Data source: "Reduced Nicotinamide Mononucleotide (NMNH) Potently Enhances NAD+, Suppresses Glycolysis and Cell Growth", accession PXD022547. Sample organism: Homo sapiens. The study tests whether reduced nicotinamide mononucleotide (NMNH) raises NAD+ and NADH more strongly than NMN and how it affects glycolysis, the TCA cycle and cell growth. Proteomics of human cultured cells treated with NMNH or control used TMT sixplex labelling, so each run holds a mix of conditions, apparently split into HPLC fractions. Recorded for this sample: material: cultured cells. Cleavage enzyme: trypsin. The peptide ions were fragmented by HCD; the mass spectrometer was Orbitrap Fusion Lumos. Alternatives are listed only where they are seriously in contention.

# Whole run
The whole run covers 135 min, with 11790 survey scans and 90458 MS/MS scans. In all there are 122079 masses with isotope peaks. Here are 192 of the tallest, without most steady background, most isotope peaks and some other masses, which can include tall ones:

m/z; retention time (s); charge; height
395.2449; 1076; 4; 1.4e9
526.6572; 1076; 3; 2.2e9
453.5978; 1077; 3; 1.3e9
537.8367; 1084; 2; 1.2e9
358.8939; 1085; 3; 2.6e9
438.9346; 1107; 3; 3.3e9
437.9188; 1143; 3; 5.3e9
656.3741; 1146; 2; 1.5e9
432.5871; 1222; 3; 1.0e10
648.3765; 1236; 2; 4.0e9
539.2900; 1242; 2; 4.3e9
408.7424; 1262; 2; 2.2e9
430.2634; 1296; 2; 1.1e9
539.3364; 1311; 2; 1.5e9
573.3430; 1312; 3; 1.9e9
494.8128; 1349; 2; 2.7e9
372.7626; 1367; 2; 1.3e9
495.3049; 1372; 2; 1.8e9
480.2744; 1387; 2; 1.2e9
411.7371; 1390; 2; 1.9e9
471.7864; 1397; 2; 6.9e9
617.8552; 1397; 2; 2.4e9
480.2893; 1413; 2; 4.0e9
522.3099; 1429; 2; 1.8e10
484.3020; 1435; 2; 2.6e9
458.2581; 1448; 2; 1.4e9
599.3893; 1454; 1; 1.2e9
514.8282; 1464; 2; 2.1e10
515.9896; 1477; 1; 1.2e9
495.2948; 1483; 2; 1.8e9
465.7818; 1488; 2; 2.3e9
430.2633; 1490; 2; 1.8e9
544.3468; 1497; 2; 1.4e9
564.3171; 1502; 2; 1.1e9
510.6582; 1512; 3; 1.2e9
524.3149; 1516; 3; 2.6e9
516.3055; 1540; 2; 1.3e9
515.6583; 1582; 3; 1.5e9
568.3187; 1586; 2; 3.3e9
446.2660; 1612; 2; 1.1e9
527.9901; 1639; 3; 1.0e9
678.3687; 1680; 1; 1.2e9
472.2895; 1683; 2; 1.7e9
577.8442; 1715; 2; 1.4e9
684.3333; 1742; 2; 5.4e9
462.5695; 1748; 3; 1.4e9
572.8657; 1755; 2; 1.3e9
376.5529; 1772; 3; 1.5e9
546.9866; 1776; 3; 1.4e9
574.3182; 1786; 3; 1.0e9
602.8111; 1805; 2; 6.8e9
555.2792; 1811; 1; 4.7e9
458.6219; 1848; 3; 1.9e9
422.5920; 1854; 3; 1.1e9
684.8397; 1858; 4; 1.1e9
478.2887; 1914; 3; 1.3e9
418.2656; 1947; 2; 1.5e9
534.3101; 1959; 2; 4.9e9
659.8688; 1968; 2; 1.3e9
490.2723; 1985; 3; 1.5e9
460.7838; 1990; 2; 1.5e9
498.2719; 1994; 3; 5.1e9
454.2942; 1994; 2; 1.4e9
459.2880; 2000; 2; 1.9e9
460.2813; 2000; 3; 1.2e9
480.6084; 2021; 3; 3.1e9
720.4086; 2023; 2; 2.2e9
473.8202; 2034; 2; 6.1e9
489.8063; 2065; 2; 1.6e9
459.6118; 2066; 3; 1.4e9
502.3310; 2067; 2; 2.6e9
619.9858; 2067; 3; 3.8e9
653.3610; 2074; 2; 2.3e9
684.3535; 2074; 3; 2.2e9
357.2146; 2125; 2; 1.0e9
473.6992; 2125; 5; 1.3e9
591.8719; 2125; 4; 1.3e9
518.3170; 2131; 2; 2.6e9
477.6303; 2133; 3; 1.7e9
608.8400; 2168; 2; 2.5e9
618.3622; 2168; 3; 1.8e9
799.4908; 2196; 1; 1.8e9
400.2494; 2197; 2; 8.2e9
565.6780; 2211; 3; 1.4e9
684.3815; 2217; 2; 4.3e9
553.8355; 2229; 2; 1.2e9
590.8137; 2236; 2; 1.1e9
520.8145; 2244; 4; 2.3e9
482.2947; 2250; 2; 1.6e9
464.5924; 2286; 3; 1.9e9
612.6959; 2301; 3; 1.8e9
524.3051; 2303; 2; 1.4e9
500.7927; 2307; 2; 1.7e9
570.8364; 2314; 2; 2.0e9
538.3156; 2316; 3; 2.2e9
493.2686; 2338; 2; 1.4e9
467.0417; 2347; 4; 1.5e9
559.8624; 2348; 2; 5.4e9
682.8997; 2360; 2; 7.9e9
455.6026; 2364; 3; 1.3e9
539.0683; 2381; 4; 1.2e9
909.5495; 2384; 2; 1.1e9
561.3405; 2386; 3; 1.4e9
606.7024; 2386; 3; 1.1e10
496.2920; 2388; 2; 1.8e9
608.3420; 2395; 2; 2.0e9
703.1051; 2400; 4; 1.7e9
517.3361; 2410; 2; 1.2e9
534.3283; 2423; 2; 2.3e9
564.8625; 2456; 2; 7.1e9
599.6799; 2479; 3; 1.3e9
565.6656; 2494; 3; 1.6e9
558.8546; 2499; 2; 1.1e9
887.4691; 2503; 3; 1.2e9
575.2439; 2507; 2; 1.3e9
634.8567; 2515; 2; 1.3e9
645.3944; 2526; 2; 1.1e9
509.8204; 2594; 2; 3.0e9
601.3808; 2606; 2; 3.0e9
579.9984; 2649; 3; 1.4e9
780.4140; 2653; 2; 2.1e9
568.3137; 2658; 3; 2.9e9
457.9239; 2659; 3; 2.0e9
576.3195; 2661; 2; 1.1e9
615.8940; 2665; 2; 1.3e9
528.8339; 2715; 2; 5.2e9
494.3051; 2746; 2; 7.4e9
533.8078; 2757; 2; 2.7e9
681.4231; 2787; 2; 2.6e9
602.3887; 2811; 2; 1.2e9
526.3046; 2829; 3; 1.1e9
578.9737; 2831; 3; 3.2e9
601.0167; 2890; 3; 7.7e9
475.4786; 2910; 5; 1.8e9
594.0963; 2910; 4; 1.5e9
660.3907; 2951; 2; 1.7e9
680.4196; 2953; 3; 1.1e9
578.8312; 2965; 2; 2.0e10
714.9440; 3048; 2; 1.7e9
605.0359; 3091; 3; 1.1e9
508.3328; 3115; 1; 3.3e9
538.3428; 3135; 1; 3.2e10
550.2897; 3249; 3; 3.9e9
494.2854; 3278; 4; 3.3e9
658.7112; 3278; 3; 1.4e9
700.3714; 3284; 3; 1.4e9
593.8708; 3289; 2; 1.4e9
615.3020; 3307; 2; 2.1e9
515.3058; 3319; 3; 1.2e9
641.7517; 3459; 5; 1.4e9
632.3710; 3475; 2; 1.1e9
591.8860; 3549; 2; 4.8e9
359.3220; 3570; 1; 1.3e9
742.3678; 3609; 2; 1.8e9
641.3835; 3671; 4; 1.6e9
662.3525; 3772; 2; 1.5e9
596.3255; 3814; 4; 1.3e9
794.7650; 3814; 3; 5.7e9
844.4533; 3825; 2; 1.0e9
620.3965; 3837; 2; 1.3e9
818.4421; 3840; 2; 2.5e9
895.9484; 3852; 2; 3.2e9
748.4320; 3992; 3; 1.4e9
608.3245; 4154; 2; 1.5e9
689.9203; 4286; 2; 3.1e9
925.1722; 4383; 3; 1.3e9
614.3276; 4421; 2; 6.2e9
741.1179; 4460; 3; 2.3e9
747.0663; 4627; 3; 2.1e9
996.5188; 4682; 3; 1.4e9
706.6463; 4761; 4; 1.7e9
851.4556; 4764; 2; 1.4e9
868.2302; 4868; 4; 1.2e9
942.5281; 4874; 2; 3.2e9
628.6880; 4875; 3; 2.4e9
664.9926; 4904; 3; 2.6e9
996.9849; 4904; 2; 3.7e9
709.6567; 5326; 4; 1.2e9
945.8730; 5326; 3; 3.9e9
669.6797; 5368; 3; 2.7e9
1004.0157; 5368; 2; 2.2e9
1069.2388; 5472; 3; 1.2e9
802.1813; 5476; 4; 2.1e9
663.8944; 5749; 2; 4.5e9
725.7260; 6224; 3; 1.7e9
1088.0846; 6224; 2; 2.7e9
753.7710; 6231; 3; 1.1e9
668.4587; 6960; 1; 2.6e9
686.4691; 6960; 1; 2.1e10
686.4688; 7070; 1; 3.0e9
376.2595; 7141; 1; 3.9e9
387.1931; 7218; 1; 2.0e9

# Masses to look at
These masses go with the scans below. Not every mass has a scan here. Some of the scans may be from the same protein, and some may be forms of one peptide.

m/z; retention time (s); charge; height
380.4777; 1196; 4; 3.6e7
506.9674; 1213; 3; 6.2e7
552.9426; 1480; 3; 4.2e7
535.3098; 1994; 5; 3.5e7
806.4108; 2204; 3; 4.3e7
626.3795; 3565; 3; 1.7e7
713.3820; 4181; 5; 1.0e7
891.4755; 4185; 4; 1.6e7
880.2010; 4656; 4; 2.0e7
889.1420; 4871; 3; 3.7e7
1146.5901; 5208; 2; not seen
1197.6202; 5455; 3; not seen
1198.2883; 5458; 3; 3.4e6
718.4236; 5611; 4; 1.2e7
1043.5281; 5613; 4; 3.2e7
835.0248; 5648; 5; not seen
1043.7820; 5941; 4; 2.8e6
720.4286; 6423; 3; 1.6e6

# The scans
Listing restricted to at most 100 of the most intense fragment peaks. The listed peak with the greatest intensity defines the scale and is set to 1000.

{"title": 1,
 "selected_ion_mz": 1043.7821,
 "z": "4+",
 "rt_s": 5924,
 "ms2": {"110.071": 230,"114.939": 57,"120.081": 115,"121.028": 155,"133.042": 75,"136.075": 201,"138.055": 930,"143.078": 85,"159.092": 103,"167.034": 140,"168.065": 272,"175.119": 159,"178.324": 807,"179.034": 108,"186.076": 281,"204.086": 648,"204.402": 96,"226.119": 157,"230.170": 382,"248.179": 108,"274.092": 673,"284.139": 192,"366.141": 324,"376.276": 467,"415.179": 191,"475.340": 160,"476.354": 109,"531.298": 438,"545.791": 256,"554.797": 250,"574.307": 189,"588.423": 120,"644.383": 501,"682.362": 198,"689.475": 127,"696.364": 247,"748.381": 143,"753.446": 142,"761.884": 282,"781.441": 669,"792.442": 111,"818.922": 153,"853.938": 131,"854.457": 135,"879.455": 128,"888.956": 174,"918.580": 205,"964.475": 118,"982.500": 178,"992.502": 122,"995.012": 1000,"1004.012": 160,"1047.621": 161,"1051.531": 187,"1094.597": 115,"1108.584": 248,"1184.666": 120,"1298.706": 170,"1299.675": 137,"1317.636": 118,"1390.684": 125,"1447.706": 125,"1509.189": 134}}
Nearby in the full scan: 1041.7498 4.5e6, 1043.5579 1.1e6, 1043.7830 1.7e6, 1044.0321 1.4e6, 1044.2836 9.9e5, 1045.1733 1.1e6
Candidates, best first: {"[TMT6plex]-SVDLHPTEPWMLASLYN[Deamidated]GSVC[Carbamidomethyl]VWNHETQTLVK[TMT6plex] via the M+1 peak": "90%"}
Identified fragments: b_5 (781.441); b_4 (644.383); y_1 (376.276); b_3 (531.298); tag ion (230.170); b_11++ (761.884); b_8-H2O++ (545.791); b_8++ (554.797); b_8 (1108.584); b_10++ (696.364); imm(H) (110.071); y_6 (918.580); imm(Y) (136.075); PWM internal (415.179); y_16++ (1051.531); y_7 (1047.621); y_2 (475.340); a_5 (753.446); b_13++ (853.938); y_4 (689.475); y_22++ (1390.684); y_8 (1184.666); y_3 (588.423); y_11++ (792.442); imm(W) (159.092); imm(C(cam)) (133.042)

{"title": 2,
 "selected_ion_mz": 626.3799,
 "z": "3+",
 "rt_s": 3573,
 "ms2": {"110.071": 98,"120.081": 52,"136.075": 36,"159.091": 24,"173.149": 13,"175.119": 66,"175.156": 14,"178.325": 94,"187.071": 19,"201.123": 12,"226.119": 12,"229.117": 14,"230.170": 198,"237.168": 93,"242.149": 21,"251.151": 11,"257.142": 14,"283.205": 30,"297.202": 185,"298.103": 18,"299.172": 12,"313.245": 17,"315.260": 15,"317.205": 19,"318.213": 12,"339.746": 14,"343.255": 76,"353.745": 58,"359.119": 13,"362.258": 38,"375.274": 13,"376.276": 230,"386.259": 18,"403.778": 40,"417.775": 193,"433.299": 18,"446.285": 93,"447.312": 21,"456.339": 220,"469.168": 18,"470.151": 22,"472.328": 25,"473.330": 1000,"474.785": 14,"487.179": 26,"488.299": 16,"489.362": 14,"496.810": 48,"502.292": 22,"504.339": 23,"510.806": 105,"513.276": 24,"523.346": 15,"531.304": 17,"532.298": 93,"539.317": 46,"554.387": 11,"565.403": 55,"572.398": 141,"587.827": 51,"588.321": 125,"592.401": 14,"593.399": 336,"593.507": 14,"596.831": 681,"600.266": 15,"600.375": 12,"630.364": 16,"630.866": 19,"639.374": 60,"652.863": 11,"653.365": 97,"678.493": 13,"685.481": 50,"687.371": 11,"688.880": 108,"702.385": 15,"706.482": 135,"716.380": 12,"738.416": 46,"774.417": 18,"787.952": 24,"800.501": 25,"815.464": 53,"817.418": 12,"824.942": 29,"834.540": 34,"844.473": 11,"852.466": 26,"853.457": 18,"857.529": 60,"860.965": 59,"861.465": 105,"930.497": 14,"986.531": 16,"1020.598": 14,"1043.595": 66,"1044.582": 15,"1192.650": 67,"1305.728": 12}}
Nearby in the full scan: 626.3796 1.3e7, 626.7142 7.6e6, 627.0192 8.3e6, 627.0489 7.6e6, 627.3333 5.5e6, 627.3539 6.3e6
Candidates, best first: {"[TMT6plex]-ILHLQGEGDIVPK[TMT6plex]": "99%"}
Identified fragments: y_2 (473.330); b_9++ (596.831); b_3 (593.399); y_1 (376.276); b_2 (456.339); tag ion (230.170); b_5++ (417.775); b_3++ (297.202); y_3 (572.398); b_4 (706.482); b_9-NH3++ (588.321); b_7++ (510.806); imm(H) (110.071); y_2++ (237.168); b_6++ (446.285); b_1 (343.255); b_9 (1192.650); y_8 (1043.595); y_6 (857.529); b_4++ (353.745); a_3 (565.403); b_9-H2O++ (587.827); y_4 (685.481); b_8++ (539.317); b_5 (834.540); y_5 (800.501); b_7-NH3++ (502.292); LQ internal (242.149); GE internal (187.071); a_1 (315.260); b_7 (1020.598); DI internal (229.117); GEGD internal (359.119); LQG internal (299.172); DI-CO internal (201.123); b_10 (1305.728); LH internal (251.151); y_3-H2O (554.387)

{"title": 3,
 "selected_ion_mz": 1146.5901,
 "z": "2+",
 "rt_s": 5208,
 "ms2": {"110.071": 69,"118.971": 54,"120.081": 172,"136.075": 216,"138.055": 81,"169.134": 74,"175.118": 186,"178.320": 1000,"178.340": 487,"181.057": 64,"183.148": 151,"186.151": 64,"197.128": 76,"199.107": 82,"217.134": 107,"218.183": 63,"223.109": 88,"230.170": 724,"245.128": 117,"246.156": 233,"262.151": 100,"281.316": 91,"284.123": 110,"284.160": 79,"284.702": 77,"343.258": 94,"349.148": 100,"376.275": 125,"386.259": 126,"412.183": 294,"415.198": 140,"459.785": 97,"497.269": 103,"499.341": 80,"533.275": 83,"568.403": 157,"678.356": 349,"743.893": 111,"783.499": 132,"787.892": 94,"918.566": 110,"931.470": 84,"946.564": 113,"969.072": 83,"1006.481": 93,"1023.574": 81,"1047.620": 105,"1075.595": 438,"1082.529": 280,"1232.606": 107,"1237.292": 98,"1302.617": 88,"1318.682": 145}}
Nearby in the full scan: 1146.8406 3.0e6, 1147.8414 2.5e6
Candidates, best first: no reliable match

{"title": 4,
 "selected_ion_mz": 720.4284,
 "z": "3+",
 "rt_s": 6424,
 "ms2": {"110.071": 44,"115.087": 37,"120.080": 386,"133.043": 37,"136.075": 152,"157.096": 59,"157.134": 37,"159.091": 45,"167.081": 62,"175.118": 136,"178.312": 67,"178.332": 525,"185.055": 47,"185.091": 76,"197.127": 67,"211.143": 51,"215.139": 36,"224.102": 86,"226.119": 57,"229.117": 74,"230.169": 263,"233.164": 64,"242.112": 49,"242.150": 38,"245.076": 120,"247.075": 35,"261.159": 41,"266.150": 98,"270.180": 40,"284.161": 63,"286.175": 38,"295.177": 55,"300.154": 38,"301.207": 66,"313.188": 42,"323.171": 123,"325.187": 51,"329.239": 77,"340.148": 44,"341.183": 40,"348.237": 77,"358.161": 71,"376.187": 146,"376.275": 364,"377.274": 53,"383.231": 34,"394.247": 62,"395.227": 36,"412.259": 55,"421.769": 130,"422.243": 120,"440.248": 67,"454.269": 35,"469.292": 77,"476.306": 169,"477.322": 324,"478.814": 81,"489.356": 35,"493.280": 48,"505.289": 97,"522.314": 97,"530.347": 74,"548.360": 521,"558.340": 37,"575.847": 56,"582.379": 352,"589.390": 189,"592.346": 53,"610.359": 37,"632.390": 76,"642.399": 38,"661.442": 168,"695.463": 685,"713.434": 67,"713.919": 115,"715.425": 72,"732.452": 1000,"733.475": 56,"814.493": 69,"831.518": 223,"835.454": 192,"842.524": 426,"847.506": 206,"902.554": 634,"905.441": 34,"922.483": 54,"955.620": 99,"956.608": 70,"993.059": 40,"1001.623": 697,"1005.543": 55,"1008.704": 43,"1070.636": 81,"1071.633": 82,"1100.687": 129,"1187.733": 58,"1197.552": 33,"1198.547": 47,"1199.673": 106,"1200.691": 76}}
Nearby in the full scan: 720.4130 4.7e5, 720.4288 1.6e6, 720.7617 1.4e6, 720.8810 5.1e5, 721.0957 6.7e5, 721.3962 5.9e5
Candidates, best first: {"[TMT6plex]-APAIIFIDEIDAIATK[TMT6plex]": "99%"}
Identified fragments: b_5 (695.463); y_3 (548.360); b_6 (842.524); imm(F) (120.080); y_1 (376.275); b_4 (582.379); y_2 (477.322); tag ion (230.169); y_6 (847.506); y_4 (661.442); FID internal (376.187); b_9 (1199.673); b_7 (955.620); y_8-H2O (1071.633); b_8 (1070.636); b_3 (469.292); y_3-H2O (530.347); IDE internal (358.161); b_1 (301.207); IDE-H2O internal (340.148); IDA internal (300.154); IAT internal (286.175)

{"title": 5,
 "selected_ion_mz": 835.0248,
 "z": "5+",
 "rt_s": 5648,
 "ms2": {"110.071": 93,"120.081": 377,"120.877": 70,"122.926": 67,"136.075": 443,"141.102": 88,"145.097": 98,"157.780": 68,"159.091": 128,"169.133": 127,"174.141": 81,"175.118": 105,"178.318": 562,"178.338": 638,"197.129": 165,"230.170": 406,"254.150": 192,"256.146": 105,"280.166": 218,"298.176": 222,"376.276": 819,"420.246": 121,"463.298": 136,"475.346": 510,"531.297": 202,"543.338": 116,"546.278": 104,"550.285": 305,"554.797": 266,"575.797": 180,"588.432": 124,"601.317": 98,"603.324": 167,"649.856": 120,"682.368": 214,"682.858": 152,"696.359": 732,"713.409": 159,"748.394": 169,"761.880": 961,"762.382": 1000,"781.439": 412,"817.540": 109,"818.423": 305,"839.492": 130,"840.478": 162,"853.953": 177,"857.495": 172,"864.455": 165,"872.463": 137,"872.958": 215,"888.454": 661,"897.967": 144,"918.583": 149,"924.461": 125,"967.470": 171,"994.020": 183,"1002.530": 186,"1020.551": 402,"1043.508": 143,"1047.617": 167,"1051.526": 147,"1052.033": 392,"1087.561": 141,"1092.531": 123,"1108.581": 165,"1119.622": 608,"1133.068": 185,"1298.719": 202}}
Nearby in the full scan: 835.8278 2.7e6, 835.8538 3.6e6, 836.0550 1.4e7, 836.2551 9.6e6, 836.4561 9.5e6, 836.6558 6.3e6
Candidates, best first: {"[TMT6plex]-SVDLHPTEPWMLASLYN[Deamidated]GSVC[Carbamidomethyl]VWNHETQTLVK[TMT6plex]": "90%"}
Identified fragments: b_11++ iso1 (762.382); b_11++ (761.880); y_1 (376.276); b_10++ (696.359); b_14-H2O++ (888.454); y_2 (475.346); imm(Y) (136.075); b_5 (781.439); tag ion (230.170); b_12++ (818.423); b_8++ (554.797); y_12++ iso1 (872.958); b_3 (531.297); y_9 (1298.719); y_17++ (1133.068); y_15++ (994.020); b_13++ (853.953); b_9++ (603.324); y_7 (1047.617); b_8 (1108.581); y_6 (918.583); y_16++ (1051.526); y_12++ (872.463); imm(W) (159.091); y_3 (588.432); y_9++ (649.856); y_5 (817.540); imm(H) (110.071)

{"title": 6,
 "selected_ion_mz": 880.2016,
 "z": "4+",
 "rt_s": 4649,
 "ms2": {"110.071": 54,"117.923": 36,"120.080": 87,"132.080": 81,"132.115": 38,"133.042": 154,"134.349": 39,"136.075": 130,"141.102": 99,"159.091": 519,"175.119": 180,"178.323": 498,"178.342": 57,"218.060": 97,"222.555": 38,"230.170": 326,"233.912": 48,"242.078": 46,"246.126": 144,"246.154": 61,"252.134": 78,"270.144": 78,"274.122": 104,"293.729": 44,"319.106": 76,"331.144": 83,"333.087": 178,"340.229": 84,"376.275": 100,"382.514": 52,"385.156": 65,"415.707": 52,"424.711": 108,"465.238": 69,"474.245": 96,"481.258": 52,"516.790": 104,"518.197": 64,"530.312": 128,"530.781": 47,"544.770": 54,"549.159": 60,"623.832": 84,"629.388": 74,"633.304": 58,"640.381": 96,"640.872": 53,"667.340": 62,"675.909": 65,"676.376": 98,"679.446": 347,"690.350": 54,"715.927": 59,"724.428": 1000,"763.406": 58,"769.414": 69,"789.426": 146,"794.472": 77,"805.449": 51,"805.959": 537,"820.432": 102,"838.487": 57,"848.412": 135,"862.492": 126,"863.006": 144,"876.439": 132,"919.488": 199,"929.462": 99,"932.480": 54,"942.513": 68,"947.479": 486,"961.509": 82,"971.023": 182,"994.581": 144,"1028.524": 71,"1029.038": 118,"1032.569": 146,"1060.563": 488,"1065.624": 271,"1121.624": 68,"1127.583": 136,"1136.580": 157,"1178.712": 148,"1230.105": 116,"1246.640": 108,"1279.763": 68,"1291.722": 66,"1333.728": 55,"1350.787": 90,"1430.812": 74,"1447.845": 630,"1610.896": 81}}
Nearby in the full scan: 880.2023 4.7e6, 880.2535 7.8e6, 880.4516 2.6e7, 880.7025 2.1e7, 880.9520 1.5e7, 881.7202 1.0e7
Candidates, best first: {"VGDK[TMT6plex]C[Carbamidomethyl]SAIWSEDGC[Carbamidomethyl]IYPATIASIDFK[TMT6plex]R": "99%"}
Identified fragments: y_11++ (724.428); y_11 (1447.845); y_12++ (805.959); imm(W) (159.091); b_8 (1060.563); b_7 (947.479); y_3 (679.446); tag ion (230.170); y_7 (1065.624); a_7 (919.488); y_15++ (971.023); y_1 (175.119); DGC[Carbamidomethyl] internal (333.087); y_18++ (1136.580); imm(C(cam)) (133.042); y_8 (1178.712); a_8 (1032.569); b_5 (789.426); C[Carbamidomethyl]I-CO internal (246.126); y_6 (994.581); y_18-H2O++ (1127.583); b_6 (876.439); imm(Y) (136.075); GDK[TMT6plex] internal (530.312); y_13++ (862.492); b_9 (1246.640); C[Carbamidomethyl]I internal (274.122); b_7-H2O (929.462); GC[Carbamidomethyl] internal (218.060); b_7++ (474.245); y_9++ (640.381); y_10 (1350.787); imm(F) (120.080); y_3++ (340.229); b_9++ (623.832); GC[Carbamidomethyl]I internal (331.144); y_12 (1610.896); PAT internal (270.144); PAT-H2O internal (252.134); y_4 (794.472); C[Carbamidomethyl]SA internal (319.106); b_4 (629.388); y_11-NH3 (1430.812); y_16++ (1028.524); b_7-H2O++ (465.238); y_14++ (942.513); y_9 (1279.763); y_10++ (675.909); b_10++ (667.340); y_11-NH3++ (715.927); b_8++ (530.781)

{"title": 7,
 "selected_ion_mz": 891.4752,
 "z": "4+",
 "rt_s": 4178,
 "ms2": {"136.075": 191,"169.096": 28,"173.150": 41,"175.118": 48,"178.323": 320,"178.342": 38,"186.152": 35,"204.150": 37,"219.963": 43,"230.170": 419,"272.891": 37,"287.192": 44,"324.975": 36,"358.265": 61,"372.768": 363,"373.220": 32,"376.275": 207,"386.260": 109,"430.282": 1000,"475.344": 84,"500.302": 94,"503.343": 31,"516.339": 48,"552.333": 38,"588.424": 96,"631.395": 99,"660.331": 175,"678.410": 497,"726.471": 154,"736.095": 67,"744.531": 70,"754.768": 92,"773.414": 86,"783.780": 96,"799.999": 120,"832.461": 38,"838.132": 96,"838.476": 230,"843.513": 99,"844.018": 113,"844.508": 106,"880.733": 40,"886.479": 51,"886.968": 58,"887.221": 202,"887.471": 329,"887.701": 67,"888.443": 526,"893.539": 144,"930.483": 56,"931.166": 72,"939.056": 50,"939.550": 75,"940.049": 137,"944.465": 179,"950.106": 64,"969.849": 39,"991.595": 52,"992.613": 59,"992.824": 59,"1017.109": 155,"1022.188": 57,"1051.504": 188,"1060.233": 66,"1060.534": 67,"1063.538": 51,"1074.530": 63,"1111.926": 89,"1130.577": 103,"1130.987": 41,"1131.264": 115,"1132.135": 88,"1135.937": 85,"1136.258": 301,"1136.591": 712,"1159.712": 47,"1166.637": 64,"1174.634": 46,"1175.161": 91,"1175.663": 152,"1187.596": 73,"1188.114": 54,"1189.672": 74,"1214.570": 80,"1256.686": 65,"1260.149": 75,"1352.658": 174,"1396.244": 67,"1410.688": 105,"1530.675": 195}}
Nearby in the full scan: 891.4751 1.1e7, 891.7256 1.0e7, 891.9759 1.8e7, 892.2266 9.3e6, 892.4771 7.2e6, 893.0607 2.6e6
Candidates, best first: {"[TMT6plex]-GVNC[Carbamidomethyl]IDYYSGGDK[TMT6plex]PYLISGADDRLVK[TMT6plex]": "99%"}
Identified fragments: y_5++ (430.282); b_6 (888.443); y_14+++ (678.410); tag ion (230.170); y_4++ (372.768); precursor-NH3++++ iso1 (887.471); y_13++ (838.476); y_1 (376.275); precursor-NH3++++ (887.221); b_12 (1530.675); imm(Y) (136.075); b_7 (1051.504); b_13++ (944.465); b_4 (660.331); b_21++ (1352.658); y_14++ (1017.109); y_18++ iso1 (1175.663); b_2 (386.260); y_19+++ (838.132); y_18+++ (783.780); y_3 (588.424); b_3 (500.302); y_17+++ (754.768); y_18++ (1175.161); b_5 (773.414); y_2 (475.344); b_8 (1214.570); y_9 (1189.672); b_17++ (1187.596); y_4 (744.531); y_19++ (1256.686); y_18-NH3++ (1166.637); b_15++ (1074.530); a_2 (358.265); precursor-H2O++++ (886.968); b_1 (287.192)

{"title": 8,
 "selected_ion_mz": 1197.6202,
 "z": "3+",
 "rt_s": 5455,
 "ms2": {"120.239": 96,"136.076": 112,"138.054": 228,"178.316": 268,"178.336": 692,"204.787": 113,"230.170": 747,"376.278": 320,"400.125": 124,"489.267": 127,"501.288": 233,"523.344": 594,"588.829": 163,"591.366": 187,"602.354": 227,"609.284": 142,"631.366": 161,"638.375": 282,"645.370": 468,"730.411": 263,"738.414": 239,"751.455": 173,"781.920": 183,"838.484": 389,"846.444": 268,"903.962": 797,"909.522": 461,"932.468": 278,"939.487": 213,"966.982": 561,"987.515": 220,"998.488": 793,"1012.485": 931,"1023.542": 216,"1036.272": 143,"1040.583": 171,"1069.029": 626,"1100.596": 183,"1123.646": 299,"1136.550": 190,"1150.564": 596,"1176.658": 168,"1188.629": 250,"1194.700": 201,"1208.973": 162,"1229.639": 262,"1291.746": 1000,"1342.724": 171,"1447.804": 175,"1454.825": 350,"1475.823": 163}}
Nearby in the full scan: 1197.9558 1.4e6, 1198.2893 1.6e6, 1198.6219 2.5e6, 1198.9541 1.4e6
Candidates, best first: {"[TMT6plex]-VGDK[TMT6plex]C[Carbamidomethyl]SAIWSEDGC[Carbamidomethyl]IYPATIASIDFK[TMT6plex]": "99%"}
Identified fragments: y_10 (1291.746); b_14++ (1012.485); b_12++ (903.962); tag ion (230.170); b_15++ (1069.029); b_16++ (1150.564); y_2 (523.344); b_8++ (645.370); y_6 (909.522); y_5 (838.484); y_11 (1454.825); y_1 (376.278); y_8 (1123.646); y_3 (638.375); b_13++ (932.468); b_11++ (846.444); b_9++ (738.414); b_3 (501.288); y_9 (1194.700); b_10++ (781.920); y_4 (751.455); b_7 (1176.658); b_9 (1475.823); b_7++ (588.829); imm(Y) (136.076)

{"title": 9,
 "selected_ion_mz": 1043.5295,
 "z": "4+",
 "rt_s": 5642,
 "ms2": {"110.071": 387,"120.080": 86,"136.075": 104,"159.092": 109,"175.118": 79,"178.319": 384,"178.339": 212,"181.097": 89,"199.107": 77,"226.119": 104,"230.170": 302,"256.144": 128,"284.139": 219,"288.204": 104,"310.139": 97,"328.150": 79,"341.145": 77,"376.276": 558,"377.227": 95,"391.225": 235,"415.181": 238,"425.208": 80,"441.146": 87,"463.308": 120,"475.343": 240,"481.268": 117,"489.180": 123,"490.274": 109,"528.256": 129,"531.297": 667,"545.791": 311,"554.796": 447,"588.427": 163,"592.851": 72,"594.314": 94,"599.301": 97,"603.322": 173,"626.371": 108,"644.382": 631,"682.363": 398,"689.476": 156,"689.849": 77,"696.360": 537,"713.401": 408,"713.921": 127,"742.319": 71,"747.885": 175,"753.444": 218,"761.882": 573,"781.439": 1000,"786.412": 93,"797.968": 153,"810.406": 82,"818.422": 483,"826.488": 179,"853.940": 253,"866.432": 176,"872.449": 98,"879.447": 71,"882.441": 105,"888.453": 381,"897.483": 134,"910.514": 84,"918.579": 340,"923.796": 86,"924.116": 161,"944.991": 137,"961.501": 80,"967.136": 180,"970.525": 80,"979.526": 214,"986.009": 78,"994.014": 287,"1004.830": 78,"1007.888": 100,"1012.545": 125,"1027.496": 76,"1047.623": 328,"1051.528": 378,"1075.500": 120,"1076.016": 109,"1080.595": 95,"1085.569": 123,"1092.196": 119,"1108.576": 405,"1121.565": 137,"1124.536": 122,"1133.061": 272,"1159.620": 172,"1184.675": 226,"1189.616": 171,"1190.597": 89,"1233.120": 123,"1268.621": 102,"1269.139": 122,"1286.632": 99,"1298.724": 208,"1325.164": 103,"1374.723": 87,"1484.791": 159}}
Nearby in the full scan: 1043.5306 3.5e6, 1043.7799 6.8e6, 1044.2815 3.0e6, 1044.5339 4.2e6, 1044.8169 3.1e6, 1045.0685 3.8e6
Same neutral mass as scan 5, in a different charge state and at about the same time. Recurring here: scan 5's y_3, y_6, y_7, y_9, y_12++, y_15++, y_16++ and y_17++.
Candidates, best first: {"[TMT6plex]-SVDLHPTEPWMLASLYN[Deamidated]GSVC[Carbamidomethyl]VWNHETQTLVK[TMT6plex]": "98%"}
Identified fragments: b_5 (781.439); b_3 (531.297); b_4 (644.382); b_11++ (761.882); y_1 (376.276); b_10++ (696.360); b_12++ (818.422); b_8++ (554.796); b_8 (1108.576); imm(H) (110.071); b_14-H2O++ (888.453); y_16++ (1051.528); y_6 (918.579); y_7 (1047.623); b_8-H2O++ (545.791); tag ion (230.170); y_15++ (994.014); y_17++ (1133.061); b_13++ (853.940); y_2 (475.343); PWM internal (415.181); b_5++ (391.225); y_8 (1184.675); PW internal (284.139); a_5 (753.444); y_9 (1298.724); b_9++ (603.322); y_18++ (1189.616); y_3 (588.427); y_10 (1484.791); y_4 (689.476); b_15-H2O++ (944.991); b_18++ (1121.565); PW-CO internal (256.144); y_19++ (1233.120); y_17-NH3++ (1124.536); b_7-H2O++ (481.268); imm(W) (159.092); b_7++ (490.274); b_4-H2O (626.371); imm(Y) (136.075); y_21++ (1325.164); y_20++ (1268.621); y_12++ (872.449); PTE-H2O internal (310.139); PWMLA internal (599.301); b_9-H2O++ (594.314); PT-H2O internal (181.097); PTE internal (328.150); PT internal (199.107); y_8++ (592.851); PTEPWM internal (742.319)

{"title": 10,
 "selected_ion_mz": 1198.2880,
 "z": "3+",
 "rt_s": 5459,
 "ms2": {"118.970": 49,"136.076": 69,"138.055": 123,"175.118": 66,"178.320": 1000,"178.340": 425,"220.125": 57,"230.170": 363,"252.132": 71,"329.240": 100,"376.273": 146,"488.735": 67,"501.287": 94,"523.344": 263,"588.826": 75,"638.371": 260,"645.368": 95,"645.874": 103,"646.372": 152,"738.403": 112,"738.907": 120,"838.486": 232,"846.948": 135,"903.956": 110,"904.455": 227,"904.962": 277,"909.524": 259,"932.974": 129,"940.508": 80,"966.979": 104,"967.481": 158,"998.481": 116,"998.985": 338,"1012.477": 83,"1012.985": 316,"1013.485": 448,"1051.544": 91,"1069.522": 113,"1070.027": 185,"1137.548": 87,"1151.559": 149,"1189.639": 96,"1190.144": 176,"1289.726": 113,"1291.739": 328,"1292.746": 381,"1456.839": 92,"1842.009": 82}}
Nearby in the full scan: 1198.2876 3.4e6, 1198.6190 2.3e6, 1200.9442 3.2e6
Candidates, best first: {"[TMT6plex]-VGDK[TMT6plex]C[Carbamidomethyl]SAIWSEDGC[Carbamidomethyl]IYPATIASIDFK[TMT6plex] via the M+2 peak": "99%"}
Identified fragments: b_14++ iso2 (1013.485); y_10 iso1 (1292.746); tag ion (230.170); y_10 (1291.739); b_14++ iso1 (1012.985); b_12++ iso2 (904.962); y_2 (523.344); y_3 (638.371); y_6 (909.524); y_5 (838.486); b_12++ iso1 (904.455); y_10++ (646.372); y_18++ (1151.559); y_1 (376.273); b_9++ iso1 (738.907); b_8 (1289.726); b_9++ (738.403); b_12++ (903.956); b_8++ iso1 (645.874); b_1 (329.240); b_8++ (645.368); b_3 (501.287); b_14++ (1012.477); b_7++ (588.826); imm(Y) (136.076)

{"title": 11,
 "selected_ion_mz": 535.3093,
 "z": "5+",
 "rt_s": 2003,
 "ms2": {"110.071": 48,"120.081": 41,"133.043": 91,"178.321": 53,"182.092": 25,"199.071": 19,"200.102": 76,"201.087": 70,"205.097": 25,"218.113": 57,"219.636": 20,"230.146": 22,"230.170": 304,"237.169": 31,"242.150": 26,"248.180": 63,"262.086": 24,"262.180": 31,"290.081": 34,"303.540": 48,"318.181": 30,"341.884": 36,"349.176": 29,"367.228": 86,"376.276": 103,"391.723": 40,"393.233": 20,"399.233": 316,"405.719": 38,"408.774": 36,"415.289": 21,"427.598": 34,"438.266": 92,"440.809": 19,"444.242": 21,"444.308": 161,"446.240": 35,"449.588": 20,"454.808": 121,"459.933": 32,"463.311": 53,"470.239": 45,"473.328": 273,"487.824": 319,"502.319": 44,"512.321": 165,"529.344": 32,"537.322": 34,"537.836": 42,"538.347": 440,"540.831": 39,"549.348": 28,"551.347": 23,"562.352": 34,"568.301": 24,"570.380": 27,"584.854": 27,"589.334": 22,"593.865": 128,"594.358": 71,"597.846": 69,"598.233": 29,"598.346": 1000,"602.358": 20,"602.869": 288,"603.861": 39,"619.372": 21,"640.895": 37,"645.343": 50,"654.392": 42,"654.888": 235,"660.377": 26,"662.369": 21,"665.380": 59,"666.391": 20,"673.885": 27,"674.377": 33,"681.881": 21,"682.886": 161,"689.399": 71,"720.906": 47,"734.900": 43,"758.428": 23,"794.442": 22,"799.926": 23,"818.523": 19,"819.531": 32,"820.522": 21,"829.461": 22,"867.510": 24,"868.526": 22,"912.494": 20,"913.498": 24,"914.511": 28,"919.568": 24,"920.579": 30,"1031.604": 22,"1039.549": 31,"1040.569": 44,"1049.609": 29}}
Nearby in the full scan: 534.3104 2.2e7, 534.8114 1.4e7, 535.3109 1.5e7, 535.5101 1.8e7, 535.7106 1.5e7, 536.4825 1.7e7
Candidates, best first: {"[TMT6plex]-HALK[TMT6plex]N[Deamidated]GDIC[Carbamidomethyl]ETSGK[TMT6plex]PK[TMT6plex]": "99%"}
Identified fragments: b_7++ (598.346); y_6++ (538.347); y_5++ (487.824); b_7+++ (399.233); tag ion (230.170); y_7++ (602.869); y_2 (473.328); b_8++ (654.888); b_5++ (512.321); y_4++ (444.308); y_8++ (682.886); y_7-H2O++ (593.865); b_4++ (454.808); y_1 (376.276); b_2 (438.266); imm(C(cam)) (133.043); b_1 (367.228); y_7-NH3++ (594.358); K[TMT6plex]N[Deamidated]GD internal (645.343); b_4+++ (303.540); imm(H) (110.071); SGK[TMT6plex] internal (502.319); b_9++ (734.900); b_6++ (540.831); b_5+++ (341.884); C[Carbamidomethyl]E internal (290.081); y_8-NH3++ (674.377); y_6-H2O++ (529.344); y_2++ (237.169); y_8-H2O++ (673.885); C[Carbamidomethyl]E-CO internal (262.086); b_3 (551.347); b_7-H2O++ (589.334); GK[TMT6plex] internal (415.289); b_2++ (219.636)

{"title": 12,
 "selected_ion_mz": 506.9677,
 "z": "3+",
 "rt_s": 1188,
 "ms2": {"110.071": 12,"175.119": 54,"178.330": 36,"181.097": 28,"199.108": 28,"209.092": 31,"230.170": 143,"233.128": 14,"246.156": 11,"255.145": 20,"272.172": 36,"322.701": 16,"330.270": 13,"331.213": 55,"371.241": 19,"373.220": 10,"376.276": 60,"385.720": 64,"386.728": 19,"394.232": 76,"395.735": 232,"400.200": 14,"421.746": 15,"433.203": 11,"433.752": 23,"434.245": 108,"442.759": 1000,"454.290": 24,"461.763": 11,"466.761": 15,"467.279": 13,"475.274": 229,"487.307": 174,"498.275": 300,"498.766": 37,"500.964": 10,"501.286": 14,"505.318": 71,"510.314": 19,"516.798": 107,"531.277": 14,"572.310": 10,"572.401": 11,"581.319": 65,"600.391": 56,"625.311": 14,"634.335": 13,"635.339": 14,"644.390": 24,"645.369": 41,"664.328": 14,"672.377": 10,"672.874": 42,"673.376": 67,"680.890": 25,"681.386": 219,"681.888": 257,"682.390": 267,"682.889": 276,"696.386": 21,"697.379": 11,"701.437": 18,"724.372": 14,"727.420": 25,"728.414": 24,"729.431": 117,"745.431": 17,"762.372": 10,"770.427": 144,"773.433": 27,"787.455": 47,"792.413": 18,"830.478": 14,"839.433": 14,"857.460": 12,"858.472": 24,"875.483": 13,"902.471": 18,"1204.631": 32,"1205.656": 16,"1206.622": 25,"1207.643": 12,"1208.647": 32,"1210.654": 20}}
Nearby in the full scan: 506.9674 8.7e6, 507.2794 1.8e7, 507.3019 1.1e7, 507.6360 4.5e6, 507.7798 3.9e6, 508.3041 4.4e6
Candidates, best first: {"K[TMT6plex]EIEEREK[TMT6plex]": "85%", "[TMT6plex]-KEIEEREK[TMT6plex]": "10%"}
The site of the modification is ambiguous.
Identified fragments for the first candidate: y_4++ (395.735); b_2 (487.307); tag ion (230.170); b_4 (729.431); y_6++ (516.798); y_2 (505.318); y_7++ (581.319); y_1 (376.276); b_3 (600.391); y_3++ (331.213); y_4-NH3 (773.433); y_3-NH3 (644.390); b_5 (858.472); y_4-H2O++ (386.728); a_4 (701.437); y_5-NH3 (902.471); y_3-NH3++ (322.701); a_5 (830.478); a_1 (330.270); a_3 (572.401); precursor-H2O+++ (500.964); b_7++ (572.310)

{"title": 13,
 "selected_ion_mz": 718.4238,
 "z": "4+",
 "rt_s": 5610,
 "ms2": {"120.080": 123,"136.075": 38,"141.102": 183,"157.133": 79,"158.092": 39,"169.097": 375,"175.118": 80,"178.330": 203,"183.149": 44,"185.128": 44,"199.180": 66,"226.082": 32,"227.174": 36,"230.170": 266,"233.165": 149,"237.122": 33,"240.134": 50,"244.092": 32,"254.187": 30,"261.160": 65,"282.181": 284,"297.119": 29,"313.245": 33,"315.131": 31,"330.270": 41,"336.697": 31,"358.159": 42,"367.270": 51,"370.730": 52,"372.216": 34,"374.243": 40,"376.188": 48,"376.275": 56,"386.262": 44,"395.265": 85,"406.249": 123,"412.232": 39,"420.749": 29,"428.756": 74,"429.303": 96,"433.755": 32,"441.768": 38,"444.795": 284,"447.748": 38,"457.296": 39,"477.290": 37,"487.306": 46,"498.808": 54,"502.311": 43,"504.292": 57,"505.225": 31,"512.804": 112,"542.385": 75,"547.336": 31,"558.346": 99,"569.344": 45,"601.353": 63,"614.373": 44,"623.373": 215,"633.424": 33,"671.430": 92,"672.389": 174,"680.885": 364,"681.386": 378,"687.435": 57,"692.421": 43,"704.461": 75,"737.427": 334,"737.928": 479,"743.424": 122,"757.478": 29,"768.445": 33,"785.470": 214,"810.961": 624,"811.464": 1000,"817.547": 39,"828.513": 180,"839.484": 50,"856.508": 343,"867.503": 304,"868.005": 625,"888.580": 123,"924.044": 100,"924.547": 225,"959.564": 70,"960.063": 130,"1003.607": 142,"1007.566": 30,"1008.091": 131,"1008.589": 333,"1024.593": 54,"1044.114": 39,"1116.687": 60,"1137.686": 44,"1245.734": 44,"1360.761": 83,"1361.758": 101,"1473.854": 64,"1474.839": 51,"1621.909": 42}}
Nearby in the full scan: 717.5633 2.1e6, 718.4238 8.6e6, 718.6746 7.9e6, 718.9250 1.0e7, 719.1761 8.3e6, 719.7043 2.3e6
Candidates, best first: {"LAK[TMT6plex]ENAPAIIFIDEIDAIATK[TMT6plex]R": "99%"}
Identified fragments: y_12++ iso1 (811.464); y_13++ iso1 (868.005); y_12++ (810.961); y_11++ iso1 (737.928); y_10++ iso1 (681.386); AP internal (169.097); y_10++ (680.885); b_6 (856.508); y_11++ (737.427); y_13++ (867.503); y_6++ (444.795); PAI internal (282.181); tag ion (230.170); y_9++ (623.373); b_5 (785.470); AP-CO internal (141.102); a_6 (828.513); y_16+++ (672.389); IF-CO internal (233.165); y_7 (1003.607); y_16++ (1008.091); y_15++ iso1 (960.063); y_6 (888.580); imm(F) (120.080); b_8++ (512.804); y_10 iso1 (1361.758); y_14++ (924.044); AK[TMT6plex]E internal (558.346); AK[TMT6plex] internal (429.303); b_4 (671.430); PAII internal (395.265); y_10 (1360.761); y_1 (175.118); a_2 (157.133); b_3 (542.385); y_4 (704.461); b_6++ (428.756); y_15++ (959.564); II-CO internal (199.180); IF internal (261.160); y_11 (1473.854); K[TMT6plex]EN internal (601.353); y_8 (1116.687); b_8-NH3++ (504.292); y_4-NH3 (687.435); b_8 (1024.593); b_6-NH3 (839.484); APA internal (240.134); FID internal (376.188); K[TMT6plex]E internal (487.306); b_9++ (569.344); b_2 (185.128); y_9 (1245.734); b_9 (1137.686); y_7++ (502.311); IDE internal (358.159); IIF internal (374.243); y_1-NH3 (158.092); y_5 (817.547); b_7++ (477.290); II internal (227.174); b_5-NH3 (768.445); y_3 (633.424); EN-H2O internal (226.082); EN internal (244.092); ENA internal (315.131); FIDE internal (505.225); b_8-NH3 (1007.566); ENA-H2O internal (297.119); a_5 (757.478)

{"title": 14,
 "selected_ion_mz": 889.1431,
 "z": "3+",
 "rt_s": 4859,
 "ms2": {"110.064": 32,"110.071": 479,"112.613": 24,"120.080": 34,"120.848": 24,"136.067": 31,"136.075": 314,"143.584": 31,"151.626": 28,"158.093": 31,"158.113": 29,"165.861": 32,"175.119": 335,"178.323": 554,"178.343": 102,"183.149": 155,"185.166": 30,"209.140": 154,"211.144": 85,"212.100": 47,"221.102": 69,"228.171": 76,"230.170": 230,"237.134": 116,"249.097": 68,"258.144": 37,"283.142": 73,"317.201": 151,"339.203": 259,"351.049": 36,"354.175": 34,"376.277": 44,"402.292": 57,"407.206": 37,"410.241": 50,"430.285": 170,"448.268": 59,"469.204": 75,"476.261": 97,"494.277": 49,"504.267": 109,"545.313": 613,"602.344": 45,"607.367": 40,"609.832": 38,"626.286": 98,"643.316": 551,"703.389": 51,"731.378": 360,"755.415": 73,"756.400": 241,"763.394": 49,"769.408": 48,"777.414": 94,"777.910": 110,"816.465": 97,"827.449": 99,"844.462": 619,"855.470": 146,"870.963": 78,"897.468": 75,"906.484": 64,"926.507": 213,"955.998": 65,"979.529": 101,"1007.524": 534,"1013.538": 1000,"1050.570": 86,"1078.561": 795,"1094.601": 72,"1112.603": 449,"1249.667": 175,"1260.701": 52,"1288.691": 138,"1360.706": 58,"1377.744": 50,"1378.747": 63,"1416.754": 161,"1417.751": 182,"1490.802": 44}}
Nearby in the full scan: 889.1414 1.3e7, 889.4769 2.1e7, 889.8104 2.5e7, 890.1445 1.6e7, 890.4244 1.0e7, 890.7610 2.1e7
Candidates, best first: {"[TMT6plex]-SIN[Deamidated]GELYAPLQHVSAVLPGGAADR": "99%"}
Identified fragments: y_11 (1013.538); b_8 (1078.561); b_6 (844.462); b_3 (545.313); y_7 (643.316); b_7 (1007.524); imm(H) (110.071); y_12 (1112.603); b_5 (731.378); y_1 (175.119); imm(Y) (136.075); PLQ internal (339.203); y_8 (756.400); tag ion (230.170); y_10 (926.507); b_11 iso1 (1417.751); y_13 (1249.667); b_2 (430.285); b_11 (1416.754); PL-CO internal (183.149); HV-CO internal (209.140); b_1 (317.201); y_9 (855.470); b_10 (1288.691); HV internal (237.134); b_12++ iso1 (777.910); a_7 (979.529); y_7-NH3 (626.286); PLQH internal (476.261); a_6 (816.465); b_12++ (777.414); a_8 (1050.570); PL internal (211.144); b_15-NH3++ (897.468); PGGAAD internal (469.204); PGGA internal (283.142); y_12-H2O (1094.601); y_14-NH3 (1360.706); a_2 (402.292); a_10 (1260.701); APLQ internal (410.241); y_15 (1490.802); VSA internal (258.144); PGGAA internal (354.175); y_1-NH3 (158.093)

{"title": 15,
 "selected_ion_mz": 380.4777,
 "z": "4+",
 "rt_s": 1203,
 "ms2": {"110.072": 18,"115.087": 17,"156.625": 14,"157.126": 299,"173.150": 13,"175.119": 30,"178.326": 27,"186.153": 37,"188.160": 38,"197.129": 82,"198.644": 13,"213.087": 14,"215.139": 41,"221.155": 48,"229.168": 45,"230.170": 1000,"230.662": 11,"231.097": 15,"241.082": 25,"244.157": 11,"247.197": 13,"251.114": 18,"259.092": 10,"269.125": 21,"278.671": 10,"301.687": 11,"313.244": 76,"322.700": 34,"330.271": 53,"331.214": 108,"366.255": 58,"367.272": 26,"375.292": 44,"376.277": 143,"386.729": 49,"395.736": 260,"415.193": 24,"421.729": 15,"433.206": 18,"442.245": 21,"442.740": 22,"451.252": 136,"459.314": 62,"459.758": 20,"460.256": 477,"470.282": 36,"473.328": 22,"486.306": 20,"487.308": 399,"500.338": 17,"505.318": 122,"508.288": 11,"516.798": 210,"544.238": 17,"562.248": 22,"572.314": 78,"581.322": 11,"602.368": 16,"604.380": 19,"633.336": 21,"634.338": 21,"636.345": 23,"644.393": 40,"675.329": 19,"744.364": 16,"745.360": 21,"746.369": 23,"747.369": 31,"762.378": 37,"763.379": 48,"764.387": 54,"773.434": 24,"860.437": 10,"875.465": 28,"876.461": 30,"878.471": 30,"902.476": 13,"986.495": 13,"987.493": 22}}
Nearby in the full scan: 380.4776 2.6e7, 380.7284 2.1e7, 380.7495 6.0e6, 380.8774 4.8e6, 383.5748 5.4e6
The same neutral mass as scan 12, in a different charge state and at about the same time. Recurring here: scan 12's b_2, b_7++, y_1, y_2, y_3++, y_4++, y_6++ and y_7++.
Candidates, best first: {"K[TMT6plex]EIEEREK[TMT6plex]": "95%"}
Identified fragments: tag ion (230.170); y_5++ (460.256); b_2 (487.308); y_4++ (395.736); y_6++ (516.798); y_1 (376.277); y_5-H2O++ (451.252); y_2 (505.318); y_3++ (331.214); b_7++ (572.314); a_2 (459.314); a_1 (330.271); y_4-H2O++ (386.729); y_3-NH3 (644.393); b_2-NH3 (470.282); y_3-NH3++ (322.700); EE-H2O internal (241.082); y_4-NH3 (773.434); EER internal (415.193); EERE internal (544.238); EE-CO internal (231.097); y_5-NH3 (902.476); y_6-NH3++ (508.288); y_7++ (581.322); b_2++ (244.157); EE internal (259.092)

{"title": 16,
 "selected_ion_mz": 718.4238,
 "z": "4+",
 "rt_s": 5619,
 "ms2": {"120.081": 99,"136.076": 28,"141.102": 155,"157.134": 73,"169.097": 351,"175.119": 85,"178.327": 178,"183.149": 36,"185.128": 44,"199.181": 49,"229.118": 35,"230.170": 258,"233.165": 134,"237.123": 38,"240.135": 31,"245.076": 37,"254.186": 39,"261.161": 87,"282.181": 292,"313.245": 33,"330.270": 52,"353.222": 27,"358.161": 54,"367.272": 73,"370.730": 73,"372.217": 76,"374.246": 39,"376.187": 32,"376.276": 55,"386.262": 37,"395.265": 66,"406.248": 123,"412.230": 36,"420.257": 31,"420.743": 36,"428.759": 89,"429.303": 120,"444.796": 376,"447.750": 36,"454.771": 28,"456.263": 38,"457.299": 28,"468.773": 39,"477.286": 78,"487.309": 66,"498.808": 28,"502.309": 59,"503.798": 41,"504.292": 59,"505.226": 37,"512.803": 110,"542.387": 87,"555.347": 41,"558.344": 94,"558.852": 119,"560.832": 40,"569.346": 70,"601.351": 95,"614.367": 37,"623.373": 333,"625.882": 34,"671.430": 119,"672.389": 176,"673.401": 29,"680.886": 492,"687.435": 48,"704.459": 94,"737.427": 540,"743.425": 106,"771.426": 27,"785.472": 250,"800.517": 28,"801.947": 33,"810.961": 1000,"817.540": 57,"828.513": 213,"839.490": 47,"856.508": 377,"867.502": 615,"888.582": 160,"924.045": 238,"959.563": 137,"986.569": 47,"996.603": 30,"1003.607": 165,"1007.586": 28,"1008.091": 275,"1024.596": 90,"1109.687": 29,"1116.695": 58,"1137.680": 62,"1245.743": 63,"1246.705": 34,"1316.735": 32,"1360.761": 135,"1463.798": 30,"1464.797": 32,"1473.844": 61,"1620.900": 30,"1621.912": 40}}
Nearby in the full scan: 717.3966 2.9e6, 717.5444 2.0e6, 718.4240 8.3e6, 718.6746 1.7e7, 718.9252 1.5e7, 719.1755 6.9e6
Same precursor as scan 13 and at about the same time. Recurring here: that scan's y_11, y_11++, y_12++, y_13++, y_14++, y_15++, y_16++ and y_16+++.
Candidates, best first: {"LAK[TMT6plex]ENAPAIIFIDEIDAIATK[TMT6plex]R": "99%"}
Identified fragments: y_12++ (810.961); y_13++ (867.502); y_11++ (737.427); y_10++ (680.886); b_6 (856.508); y_6++ (444.796); AP internal (169.097); y_9++ (623.373); PAI internal (282.181); y_16++ (1008.091); tag ion (230.170); b_5 (785.472); y_14++ (924.045); a_6 (828.513); y_16+++ (672.389); y_7 (1003.607); y_6 (888.582); AP-CO internal (141.102); y_15++ (959.563); y_10 (1360.761); IF-CO internal (233.165); AK[TMT6plex] internal (429.303); b_4 (671.430); y_8++ (558.852); b_8++ (512.803); imm(F) (120.081); K[TMT6plex]EN internal (601.351); AK[TMT6plex]E internal (558.344); y_4 (704.459); b_8 (1024.596); b_6++ (428.759); IF internal (261.161); b_3 (542.387); y_1 (175.119); b_7++ (477.286); a_2 (157.134); b_9++ (569.346); K[TMT6plex]E internal (487.309); PAII internal (395.265); y_9 (1245.743); b_9 (1137.680); y_11 (1473.844); y_7++ (502.309); b_8-NH3++ (504.292); y_8 (1116.695); y_5 (817.540); IDE internal (358.161); y_4-NH3 (687.435); b_6-NH3 (839.490); b_2 (185.128); b_8-H2O++ (503.798); b_9-NH3++ (560.832); y_12 iso1 (1621.912); IIF internal (374.246); b_7-NH3++ (468.773); DE internal (245.076); FIDE internal (505.226); y_9-H2O++ (614.367); ID internal (229.118); b_10++ (625.882); y_12-H2O++ (801.947); FID internal (376.187); APA internal (240.135); a_8 (996.603); y_12 (1620.900); a_9 (1109.687); y_5-NH3 (800.517)

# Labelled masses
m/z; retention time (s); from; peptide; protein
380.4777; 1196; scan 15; K[TMT6plex]EIEEREK[TMT6plex]; RBM17 (or a close relative)
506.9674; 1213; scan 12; K[TMT6plex]EIEEREK[TMT6plex] (site uncertain); RBM17 (or a close relative)
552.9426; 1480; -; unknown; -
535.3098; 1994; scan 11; [TMT6plex]-HALK[TMT6plex]N[Deamidated]GDIC[Carbamidomethyl]ETSGK[TMT6plex]PK[TMT6plex]; SMN1
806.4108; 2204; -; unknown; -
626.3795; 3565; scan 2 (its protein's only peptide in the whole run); [TMT6plex]-ILHLQGEGDIVPK[TMT6plex]; KIF20A (rests on one peptide)
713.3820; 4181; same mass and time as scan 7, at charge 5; [TMT6plex]-GVNC[Carbamidomethyl]IDYYSGGDK[TMT6plex]PYLISGADDRLVK[TMT6plex]; COPB2
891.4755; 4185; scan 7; [TMT6plex]-GVNC[Carbamidomethyl]IDYYSGGDK[TMT6plex]PYLISGADDRLVK[TMT6plex]; COPB2
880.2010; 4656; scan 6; VGDK[TMT6plex]C[Carbamidomethyl]SAIWSEDGC[Carbamidomethyl]IYPATIASIDFK[TMT6plex]R; SMN1
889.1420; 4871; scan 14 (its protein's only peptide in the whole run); [TMT6plex]-SIN[Deamidated]GELYAPLQHVSAVLPGGAADR; SNX27 (rests on one peptide)
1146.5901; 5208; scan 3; unknown; -
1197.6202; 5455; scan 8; [TMT6plex]-VGDK[TMT6plex]C[Carbamidomethyl]SAIWSEDGC[Carbamidomethyl]IYPATIASIDFK[TMT6plex]; SMN1
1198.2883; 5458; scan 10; [TMT6plex]-VGDK[TMT6plex]C[Carbamidomethyl]SAIWSEDGC[Carbamidomethyl]IYPATIASIDFK[TMT6plex] via the M+2 peak; SMN1
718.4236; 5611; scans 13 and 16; LAK[TMT6plex]ENAPAIIFIDEIDAIATK[TMT6plex]R; PSMC4
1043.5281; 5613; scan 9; [TMT6plex]-SVDLHPTEPWMLASLYN[Deamidated]GSVC[Carbamidomethyl]VWNHETQTLVK[TMT6plex]; COPB2
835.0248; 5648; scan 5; [TMT6plex]-SVDLHPTEPWMLASLYN[Deamidated]GSVC[Carbamidomethyl]VWNHETQTLVK[TMT6plex]; COPB2
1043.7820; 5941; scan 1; [TMT6plex]-SVDLHPTEPWMLASLYN[Deamidated]GSVC[Carbamidomethyl]VWNHETQTLVK[TMT6plex] via the M+1 peak; COPB2
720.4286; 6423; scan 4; [TMT6plex]-APAIIFIDEIDAIATK[TMT6plex]; PSMC4

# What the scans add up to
- Scans 1, 5, 7 and 9: 2 peptides of Coatomer subunit beta' (COPB2, P35606). These scans cover residues 20-51 and 187-212 of its 906 residues.
- Scans 4, 13 and 16: 2 peptides of 26S proteasome regulatory subunit 6B (PSMC4, P43686). These scans cover residues 253-274 of its 418 residues.
- Scans 6, 8, 10 and 11: 3 peptides of Survival motor neuron protein (SMN1, Q16637). These scans cover residues 52-67 and 94-120 of its 294 residues.